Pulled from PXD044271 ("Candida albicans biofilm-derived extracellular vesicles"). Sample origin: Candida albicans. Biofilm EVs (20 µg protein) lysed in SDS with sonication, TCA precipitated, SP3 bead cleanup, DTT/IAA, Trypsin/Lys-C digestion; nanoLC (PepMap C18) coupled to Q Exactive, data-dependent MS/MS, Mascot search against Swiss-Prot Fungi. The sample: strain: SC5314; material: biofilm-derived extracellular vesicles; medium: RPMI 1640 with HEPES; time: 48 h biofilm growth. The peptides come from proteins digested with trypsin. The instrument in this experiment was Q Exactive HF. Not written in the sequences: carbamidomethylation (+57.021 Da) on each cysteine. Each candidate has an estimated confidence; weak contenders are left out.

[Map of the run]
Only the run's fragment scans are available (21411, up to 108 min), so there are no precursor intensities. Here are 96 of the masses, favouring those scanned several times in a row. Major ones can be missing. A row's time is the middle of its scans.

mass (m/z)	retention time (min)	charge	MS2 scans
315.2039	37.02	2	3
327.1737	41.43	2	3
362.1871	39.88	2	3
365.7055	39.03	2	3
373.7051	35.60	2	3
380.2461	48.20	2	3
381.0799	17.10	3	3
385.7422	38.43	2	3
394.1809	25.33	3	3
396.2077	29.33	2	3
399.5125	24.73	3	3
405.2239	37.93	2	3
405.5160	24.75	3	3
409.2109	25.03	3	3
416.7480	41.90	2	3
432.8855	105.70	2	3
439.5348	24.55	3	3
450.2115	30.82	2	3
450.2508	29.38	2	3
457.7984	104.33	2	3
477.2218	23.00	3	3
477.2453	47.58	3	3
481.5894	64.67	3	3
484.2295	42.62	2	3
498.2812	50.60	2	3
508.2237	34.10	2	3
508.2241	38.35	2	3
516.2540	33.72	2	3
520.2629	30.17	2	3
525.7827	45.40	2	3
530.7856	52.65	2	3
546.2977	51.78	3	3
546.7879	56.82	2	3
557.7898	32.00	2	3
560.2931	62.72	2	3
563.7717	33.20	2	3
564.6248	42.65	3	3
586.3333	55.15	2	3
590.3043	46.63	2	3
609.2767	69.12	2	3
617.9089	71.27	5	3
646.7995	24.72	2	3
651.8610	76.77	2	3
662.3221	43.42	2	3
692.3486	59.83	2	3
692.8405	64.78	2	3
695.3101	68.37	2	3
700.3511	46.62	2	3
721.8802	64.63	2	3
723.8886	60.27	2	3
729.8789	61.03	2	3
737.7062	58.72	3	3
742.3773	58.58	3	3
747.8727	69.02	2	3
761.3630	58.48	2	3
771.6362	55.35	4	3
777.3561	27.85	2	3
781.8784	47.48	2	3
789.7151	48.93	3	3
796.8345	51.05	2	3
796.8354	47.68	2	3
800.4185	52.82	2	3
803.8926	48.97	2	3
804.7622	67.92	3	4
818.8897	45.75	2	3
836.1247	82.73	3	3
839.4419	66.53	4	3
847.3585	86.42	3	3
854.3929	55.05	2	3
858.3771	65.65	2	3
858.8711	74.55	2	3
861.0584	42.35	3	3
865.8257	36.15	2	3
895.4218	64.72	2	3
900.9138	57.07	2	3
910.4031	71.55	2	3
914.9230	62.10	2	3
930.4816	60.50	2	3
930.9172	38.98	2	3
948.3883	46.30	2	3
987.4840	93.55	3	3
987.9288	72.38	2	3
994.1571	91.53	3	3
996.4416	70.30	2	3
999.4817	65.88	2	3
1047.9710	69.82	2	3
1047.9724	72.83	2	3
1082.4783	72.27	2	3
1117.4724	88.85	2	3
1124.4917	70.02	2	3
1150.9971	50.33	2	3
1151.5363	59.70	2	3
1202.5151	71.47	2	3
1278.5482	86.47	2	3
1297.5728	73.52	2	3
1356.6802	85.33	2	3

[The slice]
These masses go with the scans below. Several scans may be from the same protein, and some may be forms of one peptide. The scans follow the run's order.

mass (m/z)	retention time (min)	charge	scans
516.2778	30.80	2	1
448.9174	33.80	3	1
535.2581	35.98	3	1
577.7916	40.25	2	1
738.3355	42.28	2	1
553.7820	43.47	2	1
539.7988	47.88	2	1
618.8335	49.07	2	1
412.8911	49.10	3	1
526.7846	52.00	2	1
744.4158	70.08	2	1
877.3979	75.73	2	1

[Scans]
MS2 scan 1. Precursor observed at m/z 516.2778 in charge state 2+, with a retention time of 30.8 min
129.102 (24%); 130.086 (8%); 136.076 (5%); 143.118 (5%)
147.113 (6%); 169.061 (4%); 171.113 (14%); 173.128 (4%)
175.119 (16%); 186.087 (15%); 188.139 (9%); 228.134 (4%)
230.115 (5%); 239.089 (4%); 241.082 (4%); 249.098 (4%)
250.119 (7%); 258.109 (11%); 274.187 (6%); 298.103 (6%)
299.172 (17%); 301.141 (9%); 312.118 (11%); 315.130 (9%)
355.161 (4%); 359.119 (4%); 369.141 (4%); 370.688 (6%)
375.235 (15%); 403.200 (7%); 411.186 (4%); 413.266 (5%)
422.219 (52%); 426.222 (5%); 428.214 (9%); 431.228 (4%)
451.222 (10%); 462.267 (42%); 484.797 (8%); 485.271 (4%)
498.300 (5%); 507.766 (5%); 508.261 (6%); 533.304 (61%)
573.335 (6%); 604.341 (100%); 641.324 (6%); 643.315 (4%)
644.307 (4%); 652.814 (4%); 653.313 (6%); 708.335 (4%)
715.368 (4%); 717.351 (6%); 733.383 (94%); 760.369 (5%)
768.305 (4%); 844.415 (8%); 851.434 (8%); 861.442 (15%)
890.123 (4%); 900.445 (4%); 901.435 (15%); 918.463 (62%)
Labelled peaks: 143.118 a_2+ | 171.113 b_2+ | 175.119 y_1+ | 186.087 int(GQ) | 230.115 int(AAS) | 258.109 int(QE) | 274.187 y_2+ | 299.172 b_3+ | 315.130 int(GQE) | 375.235 y_3+ | 411.186 b_4-NH3+ | 422.219 y_8-H2O++ | 428.214 b_4+ | 431.228 y_8++ | 451.222 y_9-NH3++ | 462.267 y_4+ | 507.766 prec-NH3++ | 533.304 y_5+ | 604.341 y_6+ | 715.368 y_7-H2O+ | 733.383 y_7+ | 844.415 y_8-NH3+ | 861.442 y_8+ | 900.445 y_9-H2O+ | 901.435 y_9-NH3+ | 918.463 y_9+
Proposed sequence: LGQEAASTVR
Probability: 0.99

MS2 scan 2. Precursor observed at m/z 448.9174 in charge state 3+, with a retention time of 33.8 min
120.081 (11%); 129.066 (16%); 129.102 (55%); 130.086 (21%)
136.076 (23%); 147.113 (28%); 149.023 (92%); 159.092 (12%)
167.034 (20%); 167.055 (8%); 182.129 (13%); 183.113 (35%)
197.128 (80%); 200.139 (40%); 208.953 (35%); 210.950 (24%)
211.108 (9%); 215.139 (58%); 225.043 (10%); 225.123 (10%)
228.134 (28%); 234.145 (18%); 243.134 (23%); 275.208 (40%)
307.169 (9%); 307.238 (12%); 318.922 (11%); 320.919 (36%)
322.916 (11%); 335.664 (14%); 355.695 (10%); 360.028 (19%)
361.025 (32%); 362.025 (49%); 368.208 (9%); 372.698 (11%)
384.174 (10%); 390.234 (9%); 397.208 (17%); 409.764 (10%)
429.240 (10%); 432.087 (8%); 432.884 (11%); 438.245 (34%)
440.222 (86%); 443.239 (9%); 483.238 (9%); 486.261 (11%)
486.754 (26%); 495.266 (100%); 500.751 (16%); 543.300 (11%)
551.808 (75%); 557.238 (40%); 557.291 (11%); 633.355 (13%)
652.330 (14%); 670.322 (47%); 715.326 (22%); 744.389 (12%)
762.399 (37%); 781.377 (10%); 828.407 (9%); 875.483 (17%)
Labelled peaks: 129.102 y_1-H2O+ | 130.086 y_1-NH3+ | 147.113 y_1+ | 215.139 a_2+ | 225.123 b_2-H2O+ | 243.134 b_2+ | 275.208 y_2+ | 368.208 y_9+++ | 372.698 y_6-H2O++ | 390.234 y_3+ | 429.240 y_7-H2O++ | 438.245 y_7++ | 443.239 prec-NH3+++ | 486.261 y_8-H2O++ | 486.754 y_8-NH3++ | 495.266 y_8++ | 543.300 y_9-NH3++ | 551.808 y_9++ | 633.355 y_5+ | 744.389 y_6-H2O+ | 762.399 y_6+ | 875.483 y_7+
Proposed sequence: EIINLEDKDKK
Probability: 0.99

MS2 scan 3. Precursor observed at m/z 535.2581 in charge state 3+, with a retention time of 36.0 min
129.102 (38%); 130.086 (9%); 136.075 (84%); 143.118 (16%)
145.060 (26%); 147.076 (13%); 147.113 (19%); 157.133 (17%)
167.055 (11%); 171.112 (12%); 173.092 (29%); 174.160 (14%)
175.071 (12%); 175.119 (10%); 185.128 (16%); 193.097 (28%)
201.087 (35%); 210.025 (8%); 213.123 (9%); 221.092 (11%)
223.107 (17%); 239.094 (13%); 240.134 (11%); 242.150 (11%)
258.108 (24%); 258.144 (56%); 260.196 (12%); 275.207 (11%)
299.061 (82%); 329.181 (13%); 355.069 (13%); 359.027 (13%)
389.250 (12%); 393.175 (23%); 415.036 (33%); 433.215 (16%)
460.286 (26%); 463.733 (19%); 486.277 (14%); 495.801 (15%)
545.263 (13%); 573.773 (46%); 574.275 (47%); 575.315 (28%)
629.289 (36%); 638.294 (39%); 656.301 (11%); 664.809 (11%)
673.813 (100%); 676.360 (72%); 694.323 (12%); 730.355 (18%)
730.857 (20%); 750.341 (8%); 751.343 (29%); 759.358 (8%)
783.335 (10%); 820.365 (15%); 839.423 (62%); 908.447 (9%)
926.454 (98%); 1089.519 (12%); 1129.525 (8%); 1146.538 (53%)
Labelled peaks: 129.102 y_1-H2O+ | 130.086 y_1-NH3+ | 136.075 immonium Y | 143.118 int(GL-CO) | 145.060 b_2+ | 147.113 y_1+ | 157.133 int(LA-CO) | 171.112 int(GL) | 173.092 int(AE-CO) | 185.128 int(LA) | 193.097 int(GY-CO) | 201.087 int(AE) | 221.092 int(GY) | 240.134 b_3-H2O+ | 242.150 int(GLA) | 258.108 int(AEG) | 258.144 b_3+ | 275.207 y_2+ | 329.181 b_4+ | 389.250 y_3+ | 460.286 y_4+ | 463.733 y_8++ | 545.263 y_9++ | 573.773 y_10++ | 574.275 y_10++ 13C | 575.315 y_5+ | 629.289 y_11-H2O++ | 638.294 y_11++ | 664.809 y_12-H2O++ | 673.813 y_12++ | 676.360 y_6+ | 730.355 y_13++ | 730.857 y_13++ 13C | 839.423 y_7+ | 908.447 y_8-H2O+ | 926.454 y_8+ | 1089.519 y_9+ | 1146.538 y_10+
Proposed sequence: SGLAEGYSYTDANKK
Probability: 0.99

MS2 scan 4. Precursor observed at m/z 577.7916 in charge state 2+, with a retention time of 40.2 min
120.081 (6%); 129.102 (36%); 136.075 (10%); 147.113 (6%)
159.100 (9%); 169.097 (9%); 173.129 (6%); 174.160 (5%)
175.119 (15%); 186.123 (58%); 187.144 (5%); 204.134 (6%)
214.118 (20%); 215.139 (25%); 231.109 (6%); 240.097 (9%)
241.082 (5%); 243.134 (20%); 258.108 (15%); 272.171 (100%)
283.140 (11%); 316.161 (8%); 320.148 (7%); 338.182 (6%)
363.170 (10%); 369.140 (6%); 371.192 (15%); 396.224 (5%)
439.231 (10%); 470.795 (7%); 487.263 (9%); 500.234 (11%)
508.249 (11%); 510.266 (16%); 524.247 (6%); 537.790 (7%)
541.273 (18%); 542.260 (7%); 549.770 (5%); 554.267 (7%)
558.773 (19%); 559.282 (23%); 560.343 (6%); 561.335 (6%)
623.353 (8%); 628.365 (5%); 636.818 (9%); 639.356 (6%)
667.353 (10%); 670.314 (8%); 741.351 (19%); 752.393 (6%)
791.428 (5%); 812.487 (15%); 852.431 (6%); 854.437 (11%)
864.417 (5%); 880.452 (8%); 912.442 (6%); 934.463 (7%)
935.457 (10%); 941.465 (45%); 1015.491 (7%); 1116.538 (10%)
Labelled peaks: 175.119 y_1+ | 186.123 a_2+ | 214.118 b_2+ | 240.097 int(AEG-H2O) | 258.108 int(AEG) | 272.171 y_2+ | 283.140 b_3-H2O+ | 371.192 int(LAEG) | 396.224 b_4-H2O+ | 524.247 y_5-NH3+ | 541.273 y_5+ | 670.314 y_6+ | 741.351 y_7+ | 854.437 y_8+ | 941.465 y_9+
Proposed sequence: NVSLAEGPDPR
Probability: 0.99

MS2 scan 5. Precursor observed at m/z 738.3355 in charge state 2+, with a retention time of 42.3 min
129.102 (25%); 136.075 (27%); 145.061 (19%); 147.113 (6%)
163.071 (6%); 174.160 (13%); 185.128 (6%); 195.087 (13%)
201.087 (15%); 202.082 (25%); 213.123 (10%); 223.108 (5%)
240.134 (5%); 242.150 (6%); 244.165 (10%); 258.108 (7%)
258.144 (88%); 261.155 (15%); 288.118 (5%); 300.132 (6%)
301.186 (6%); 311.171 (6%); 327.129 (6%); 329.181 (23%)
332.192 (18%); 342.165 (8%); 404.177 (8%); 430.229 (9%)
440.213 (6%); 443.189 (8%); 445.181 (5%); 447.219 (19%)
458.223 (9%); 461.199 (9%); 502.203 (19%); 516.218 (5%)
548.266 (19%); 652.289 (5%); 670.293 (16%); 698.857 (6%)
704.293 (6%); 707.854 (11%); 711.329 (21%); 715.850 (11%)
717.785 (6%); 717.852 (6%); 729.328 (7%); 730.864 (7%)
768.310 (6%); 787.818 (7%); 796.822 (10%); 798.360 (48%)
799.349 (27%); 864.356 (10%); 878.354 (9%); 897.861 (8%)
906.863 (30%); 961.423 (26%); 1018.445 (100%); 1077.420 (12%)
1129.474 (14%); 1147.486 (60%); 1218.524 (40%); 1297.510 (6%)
Compared with scan 3, this peptide measures about 128.10 Da lighter. Shared peaks include scan 3's b_2+, b_3+, b_4+ and y_1+. Shifted by that mass: that scan's y_3+ to 261.155 (y_2+ here), y_4+ to 332.192 (y_3+ here), y_5+ to 447.219 (y_4+ here), y_6+ to 548.266 (y_5+ here), y_7+ to 711.329 (y_6+ here).
Labelled peaks: 129.102 y_1-H2O+ | 136.075 immonium Y | 145.061 b_2+ | 147.113 y_1+ | 185.128 int(LA) | 201.087 int(AE) | 240.134 b_3-H2O+ | 242.150 int(GLA) | 258.108 int(AEG) | 258.144 b_3+ | 261.155 y_2+ | 288.118 int(TDA) | 301.186 a_4+ | 311.171 b_4-H2O+ | 329.181 b_4+ | 332.192 y_3+ | 430.229 a_5+ | 440.213 b_5-H2O+ | 447.219 y_4+ | 458.223 b_5+ | 548.266 y_5+ | 711.329 y_6+ | 729.328 prec-H2O++ | 798.360 y_7+ | 961.423 y_8+ | 1018.445 y_9+ | 1129.474 y_10-H2O+ | 1147.486 y_10+ | 1218.524 y_11+
Proposed sequence: SGLAEGYSYTDANK
Probability: 0.99

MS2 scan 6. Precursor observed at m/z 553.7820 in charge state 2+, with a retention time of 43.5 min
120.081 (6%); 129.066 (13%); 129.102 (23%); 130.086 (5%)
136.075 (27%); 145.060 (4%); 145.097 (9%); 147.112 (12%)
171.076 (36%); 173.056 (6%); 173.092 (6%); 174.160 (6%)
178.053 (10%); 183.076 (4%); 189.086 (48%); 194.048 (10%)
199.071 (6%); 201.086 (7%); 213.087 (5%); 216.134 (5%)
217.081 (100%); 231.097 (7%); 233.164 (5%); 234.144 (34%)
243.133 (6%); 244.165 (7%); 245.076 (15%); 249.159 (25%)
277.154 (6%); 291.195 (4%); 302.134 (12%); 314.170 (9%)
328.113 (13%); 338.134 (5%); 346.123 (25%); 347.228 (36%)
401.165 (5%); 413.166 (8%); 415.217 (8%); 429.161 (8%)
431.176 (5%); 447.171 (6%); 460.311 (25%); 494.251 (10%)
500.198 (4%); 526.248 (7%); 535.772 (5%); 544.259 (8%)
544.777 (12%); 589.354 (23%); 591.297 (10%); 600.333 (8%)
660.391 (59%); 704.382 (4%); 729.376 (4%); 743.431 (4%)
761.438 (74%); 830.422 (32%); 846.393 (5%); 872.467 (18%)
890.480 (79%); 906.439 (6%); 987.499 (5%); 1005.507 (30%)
Labelled peaks: 129.102 y_1-H2O+ | 130.086 y_1-NH3+ | 145.097 int(TA-CO) | 147.112 y_1+ | 173.092 int(TA) | 183.076 int(AE-H2O) | 189.086 a_2+ | 199.071 b_2-H2O+ | 201.086 int(AE) | 213.087 int(ET-H2O) | 216.134 y_2-H2O+ | 217.081 b_2+ | 231.097 int(ET) | 234.144 y_2+ | 243.133 int(EI) | 245.076 int(DE) | 302.134 int(ETA) | 314.170 int(AEI) | 328.113 b_3-H2O+ | 346.123 b_3+ | 347.228 y_3+ | 415.217 int(TAEI) | 429.161 b_4-H2O+ | 431.176 int(ETAE) | 447.171 b_4+ | 460.311 y_4+ | 494.251 y_9-H2O++ | 500.198 b_5-H2O+ | 544.777 prec-H2O++ | 589.354 y_5+ | 660.391 y_6+ | 743.431 y_7-H2O+ | 761.438 y_7+ | 872.467 y_8-H2O+ | 890.480 y_8+ | 987.499 y_9-H2O+ | 1005.507 y_9+
Proposed sequence: TDETAEILSK
Probability: 0.99

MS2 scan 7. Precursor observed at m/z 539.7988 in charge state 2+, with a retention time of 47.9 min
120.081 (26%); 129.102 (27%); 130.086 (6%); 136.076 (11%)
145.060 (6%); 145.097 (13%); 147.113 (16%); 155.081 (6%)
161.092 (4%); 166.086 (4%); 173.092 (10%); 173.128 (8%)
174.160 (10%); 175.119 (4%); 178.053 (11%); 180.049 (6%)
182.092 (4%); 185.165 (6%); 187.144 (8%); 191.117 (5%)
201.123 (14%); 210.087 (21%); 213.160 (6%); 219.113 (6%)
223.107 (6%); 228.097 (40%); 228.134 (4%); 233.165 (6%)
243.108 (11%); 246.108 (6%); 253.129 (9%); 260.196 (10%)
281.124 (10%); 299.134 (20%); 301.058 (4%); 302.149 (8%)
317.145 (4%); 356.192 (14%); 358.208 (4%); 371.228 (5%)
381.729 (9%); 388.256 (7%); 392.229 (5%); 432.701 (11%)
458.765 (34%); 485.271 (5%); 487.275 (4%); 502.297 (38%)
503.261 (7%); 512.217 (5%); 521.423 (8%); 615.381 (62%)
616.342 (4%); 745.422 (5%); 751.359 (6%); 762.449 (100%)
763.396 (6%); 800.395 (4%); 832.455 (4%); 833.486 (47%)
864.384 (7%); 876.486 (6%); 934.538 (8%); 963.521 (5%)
Labelled peaks: 120.081 immonium F | 129.102 y_1-H2O+ | 130.086 y_1-NH3+ | 145.060 b_2+ | 145.097 int(TA-CO) | 147.113 y_1+ | 155.081 int(TA-H2O) | 173.092 int(TA) | 191.117 int(AF-CO) | 219.113 int(AF) | 228.097 b_3-H2O+ | 228.134 int(LN) | 243.108 int(NQ) | 246.108 b_3+ | 260.196 y_2+ | 299.134 b_4-H2O+ | 317.145 b_4+ | 356.192 int(LNQ) | 371.228 y_3-NH3+ | 381.729 y_6++ | 388.256 y_3+ | 458.765 y_8-H2O++ | 485.271 y_4-NH3+ | 502.297 y_4+ | 503.261 int(FLNQ) | 615.381 y_5+ | 745.422 y_6-NH3+ | 762.449 y_6+ | 833.486 y_7+ | 934.538 y_8+
Proposed sequence: GSTAFLNQLK
Probability: 0.99

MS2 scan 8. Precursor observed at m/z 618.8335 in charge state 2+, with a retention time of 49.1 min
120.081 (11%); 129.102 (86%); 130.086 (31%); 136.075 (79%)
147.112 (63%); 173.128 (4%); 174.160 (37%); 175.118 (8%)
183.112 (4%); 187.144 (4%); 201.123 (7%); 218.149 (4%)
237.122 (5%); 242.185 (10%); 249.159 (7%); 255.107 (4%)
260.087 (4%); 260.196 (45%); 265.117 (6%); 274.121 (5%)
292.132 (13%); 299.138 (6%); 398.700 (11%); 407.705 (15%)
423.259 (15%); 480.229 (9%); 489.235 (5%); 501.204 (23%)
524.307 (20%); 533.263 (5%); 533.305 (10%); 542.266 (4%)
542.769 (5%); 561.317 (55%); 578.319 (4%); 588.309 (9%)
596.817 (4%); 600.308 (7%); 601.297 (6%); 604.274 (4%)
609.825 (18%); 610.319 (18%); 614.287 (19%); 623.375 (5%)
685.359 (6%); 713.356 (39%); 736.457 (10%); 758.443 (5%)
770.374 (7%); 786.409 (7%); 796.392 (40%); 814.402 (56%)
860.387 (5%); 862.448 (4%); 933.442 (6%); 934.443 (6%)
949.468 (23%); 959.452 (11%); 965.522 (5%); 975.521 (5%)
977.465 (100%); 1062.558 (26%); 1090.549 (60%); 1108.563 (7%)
Labelled peaks: 129.102 y_1-H2O+ | 130.086 y_1-NH3+ | 136.075 immonium Y | 147.112 y_1+ | 173.128 int(VT-CO) | 183.112 int(VT-H2O) | 201.123 int(VT) | 237.122 int(TY-CO) | 242.185 y_2-H2O+ | 255.107 b_2-NH3+ | 260.196 y_2+ | 265.117 int(TY) | 398.700 b_7-H2O++ | 407.705 b_7++ | 423.259 y_3+ | 480.229 b_8-H2O++ | 489.235 b_8++ | 501.204 b_4+ | 524.307 y_4+ | 561.317 y_9++ | 609.825 prec-H2O++ | 610.319 prec-NH3++ | 614.287 b_5+ | 623.375 y_5+ | 685.359 a_6+ | 713.356 b_6+ | 736.457 y_6+ | 786.409 a_7+ | 796.392 b_7-H2O+ | 814.402 b_7+ | 949.468 a_8+ | 959.452 b_8-H2O+ | 965.522 y_8+ | 977.465 b_8+ | 1062.558 a_9+ | 1090.549 b_9+
Proposed sequence: DRNDLVTYLK
Probability: 0.99

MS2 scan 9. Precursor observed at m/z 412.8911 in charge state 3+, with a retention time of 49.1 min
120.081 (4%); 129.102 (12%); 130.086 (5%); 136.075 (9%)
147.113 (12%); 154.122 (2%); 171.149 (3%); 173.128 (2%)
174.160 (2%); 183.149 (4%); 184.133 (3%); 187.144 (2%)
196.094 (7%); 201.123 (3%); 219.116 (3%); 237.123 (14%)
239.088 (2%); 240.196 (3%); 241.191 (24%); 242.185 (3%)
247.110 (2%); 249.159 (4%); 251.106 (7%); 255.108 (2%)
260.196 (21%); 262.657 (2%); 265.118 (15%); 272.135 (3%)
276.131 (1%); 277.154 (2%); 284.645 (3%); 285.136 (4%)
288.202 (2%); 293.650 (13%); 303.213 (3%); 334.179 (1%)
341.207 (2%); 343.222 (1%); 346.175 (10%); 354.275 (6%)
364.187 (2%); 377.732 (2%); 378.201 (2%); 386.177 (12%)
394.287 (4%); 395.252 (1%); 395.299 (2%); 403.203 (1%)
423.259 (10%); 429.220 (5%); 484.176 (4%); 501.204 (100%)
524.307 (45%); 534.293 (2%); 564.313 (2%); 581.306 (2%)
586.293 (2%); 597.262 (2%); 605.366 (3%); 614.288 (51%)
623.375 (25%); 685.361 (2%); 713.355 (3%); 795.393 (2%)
The same neutral mass as scan 8, at another charge and at about the same time. Recurring here: scan 8's b_4+, b_5+, b_6+, y_1+, y_2+, y_3+, y_4+ and y_5+.
Labelled peaks: 129.102 y_1-H2O+ | 130.086 y_1-NH3+ | 136.075 immonium Y | 147.113 y_1+ | 173.128 int(VT-CO) | 201.123 int(VT) | 237.123 int(TY-CO) | 242.185 y_2-H2O+ | 249.159 int(YL-CO) | 251.106 b_4++ | 255.108 b_2-NH3+ | 260.196 y_2+ | 262.657 y_4++ | 265.118 int(TY) | 272.135 b_2+ | 277.154 int(YL) | 346.175 int(VTY-H2O) | 364.187 int(VTY) | 378.201 int(TYL) | 386.177 b_3+ | 423.259 y_3+ | 484.176 b_4-NH3+ | 501.204 b_4+ | 524.307 y_4+ | 586.293 a_5+ | 597.262 b_5-NH3+ | 605.366 y_5-H2O+ | 614.288 b_5+ | 623.375 y_5+ | 685.361 a_6+ | 713.355 b_6+
Proposed sequence: DRNDLVTYLK
Probability: 0.99

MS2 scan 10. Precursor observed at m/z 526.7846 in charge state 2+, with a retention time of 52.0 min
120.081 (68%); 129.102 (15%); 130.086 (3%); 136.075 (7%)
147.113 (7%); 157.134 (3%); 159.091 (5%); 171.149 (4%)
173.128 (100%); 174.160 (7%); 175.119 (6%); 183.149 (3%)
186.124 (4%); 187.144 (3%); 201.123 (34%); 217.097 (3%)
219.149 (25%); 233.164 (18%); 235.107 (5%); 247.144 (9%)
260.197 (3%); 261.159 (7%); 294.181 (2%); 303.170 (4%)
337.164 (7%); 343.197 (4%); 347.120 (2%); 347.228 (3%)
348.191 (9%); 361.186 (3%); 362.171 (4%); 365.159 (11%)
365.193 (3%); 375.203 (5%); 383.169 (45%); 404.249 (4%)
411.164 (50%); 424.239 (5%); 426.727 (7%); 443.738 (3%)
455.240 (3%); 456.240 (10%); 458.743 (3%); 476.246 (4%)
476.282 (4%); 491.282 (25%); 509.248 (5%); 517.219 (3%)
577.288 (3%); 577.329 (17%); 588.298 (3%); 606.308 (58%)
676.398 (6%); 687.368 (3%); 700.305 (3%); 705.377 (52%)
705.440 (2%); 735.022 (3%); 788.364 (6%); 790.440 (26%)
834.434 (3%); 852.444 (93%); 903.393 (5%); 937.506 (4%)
Labelled peaks: 120.081 immonium F | 129.102 y_1-H2O+ | 130.086 y_1-NH3+ | 147.113 y_1+ | 173.128 a_2+ | 201.123 b_2+ | 219.149 int(FV-CO) | 233.164 int(LF-CO) | 247.144 int(FV) | 260.197 y_2+ | 261.159 int(LF) | 347.120 int(DSGS) | 347.228 y_3+ | 348.191 b_3+ | 362.171 int(FVD) | 404.249 y_4+ | 426.727 y_8++ | 491.282 y_5+ | 588.298 y_6-H2O+ | 606.308 y_6+ | 687.368 y_7-H2O+ | 705.377 y_7+ | 834.434 y_8-H2O+ | 852.444 y_8+
Proposed sequence: SLFVDSGSLK
Probability: 0.99

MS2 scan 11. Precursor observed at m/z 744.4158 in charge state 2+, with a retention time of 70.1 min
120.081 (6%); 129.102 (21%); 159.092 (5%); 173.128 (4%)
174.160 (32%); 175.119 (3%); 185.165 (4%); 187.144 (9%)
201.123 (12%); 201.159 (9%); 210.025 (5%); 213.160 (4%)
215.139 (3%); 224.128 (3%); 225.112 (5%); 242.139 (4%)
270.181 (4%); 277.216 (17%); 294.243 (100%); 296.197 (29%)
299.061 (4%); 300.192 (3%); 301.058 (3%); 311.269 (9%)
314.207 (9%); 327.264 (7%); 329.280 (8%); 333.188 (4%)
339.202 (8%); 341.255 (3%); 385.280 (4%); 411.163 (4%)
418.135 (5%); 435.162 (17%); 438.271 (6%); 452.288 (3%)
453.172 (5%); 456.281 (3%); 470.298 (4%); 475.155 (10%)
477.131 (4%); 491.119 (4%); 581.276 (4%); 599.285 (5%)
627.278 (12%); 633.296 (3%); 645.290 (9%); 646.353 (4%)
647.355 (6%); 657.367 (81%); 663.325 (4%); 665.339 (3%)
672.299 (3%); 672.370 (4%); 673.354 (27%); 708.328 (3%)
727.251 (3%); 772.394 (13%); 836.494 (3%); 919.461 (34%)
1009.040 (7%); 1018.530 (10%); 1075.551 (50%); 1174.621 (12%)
Labelled peaks: 120.081 immonium F | 173.128 a_2+ | 175.119 y_1+ | 201.123 b_2+ | 270.181 int(LVG) | 296.197 b_3-H2O+ | 300.192 int(SLV) | 314.207 b_3+ | 333.188 y_3+ | 452.288 b_5-H2O+ | 470.298 b_5+ | 657.367 y_6+ | 772.394 y_7+ | 919.461 y_8+ | 1018.530 y_9+ | 1075.551 y_10+ | 1174.621 y_11+
Proposed sequence: LSLVGVFDPQVGTR
Probability: 0.99

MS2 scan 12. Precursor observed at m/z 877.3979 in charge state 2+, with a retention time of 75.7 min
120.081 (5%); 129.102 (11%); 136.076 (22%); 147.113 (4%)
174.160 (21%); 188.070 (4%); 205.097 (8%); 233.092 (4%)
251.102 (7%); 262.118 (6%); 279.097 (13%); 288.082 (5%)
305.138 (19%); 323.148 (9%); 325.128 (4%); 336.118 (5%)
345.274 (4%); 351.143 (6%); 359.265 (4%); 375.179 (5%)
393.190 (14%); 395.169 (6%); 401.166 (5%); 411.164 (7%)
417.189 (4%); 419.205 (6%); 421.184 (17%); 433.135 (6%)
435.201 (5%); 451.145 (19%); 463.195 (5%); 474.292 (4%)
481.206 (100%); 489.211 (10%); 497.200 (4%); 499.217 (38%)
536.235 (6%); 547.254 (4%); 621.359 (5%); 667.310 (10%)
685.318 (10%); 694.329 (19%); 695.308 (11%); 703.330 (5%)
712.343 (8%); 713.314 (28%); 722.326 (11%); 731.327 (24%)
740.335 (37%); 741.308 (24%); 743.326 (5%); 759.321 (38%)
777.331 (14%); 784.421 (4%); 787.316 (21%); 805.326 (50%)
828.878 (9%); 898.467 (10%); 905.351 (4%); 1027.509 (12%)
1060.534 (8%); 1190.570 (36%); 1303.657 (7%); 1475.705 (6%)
Labelled peaks: 120.081 immonium F | 129.102 y_1-H2O+ | 136.076 immonium Y | 147.113 y_1+ | 251.102 a_2+ | 279.097 b_2+ | 288.082 int(DGD) | 336.118 b_3+ | 359.265 y_3+ | 401.166 int(DGDI) | 433.135 b_4-H2O+ | 451.145 b_4+ | 474.292 y_4+ | 621.359 y_5+ | 784.421 y_6+ | 898.467 y_7+ | 1027.509 y_8+ | 1190.570 y_9+ | 1303.657 y_10+ | 1475.705 y_12+
Proposed sequence: YDGDIYENYFDLVK
Probability: 0.99

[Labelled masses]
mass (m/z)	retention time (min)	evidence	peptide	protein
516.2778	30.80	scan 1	LGQEAASTVR	POX1-3
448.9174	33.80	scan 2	EIINLEDKDKK	POX1-3
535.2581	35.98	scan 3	SGLAEGYSYTDANKK	CYC1
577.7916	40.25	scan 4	NVSLAEGPDPR	POX1-3
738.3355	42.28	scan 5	SGLAEGYSYTDANK	CYC1
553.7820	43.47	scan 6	TDETAEILSK	POX1-3
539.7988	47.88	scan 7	GSTAFLNQLK	POX1-3
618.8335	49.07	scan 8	DRNDLVTYLK	CYC1
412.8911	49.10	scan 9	DRNDLVTYLK	CYC1
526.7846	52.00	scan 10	SLFVDSGSLK	POX1-3
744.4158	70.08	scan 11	LSLVGVFDPQVGTR	POX1-3
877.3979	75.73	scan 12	YDGDIYENYFDLVK	POX1-3

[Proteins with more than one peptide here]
- Scans 1, 2, 4, 6, 7, 10, 11 and 12: 8 peptides of Acyl-coenzyme A oxidase (POX1-3, Q5AJD9). These scans cover residues 7-17, 102-115, 404-413, 473-483, 486-495, 530-539, 653-666 and 700-709 of its 709 residues.
- Scans 3, 5, 8 and 9: 3 peptides of Cytochrome c (CYC1, P53698). These scans cover residues 47-61 and 97-106 of its 110 residues.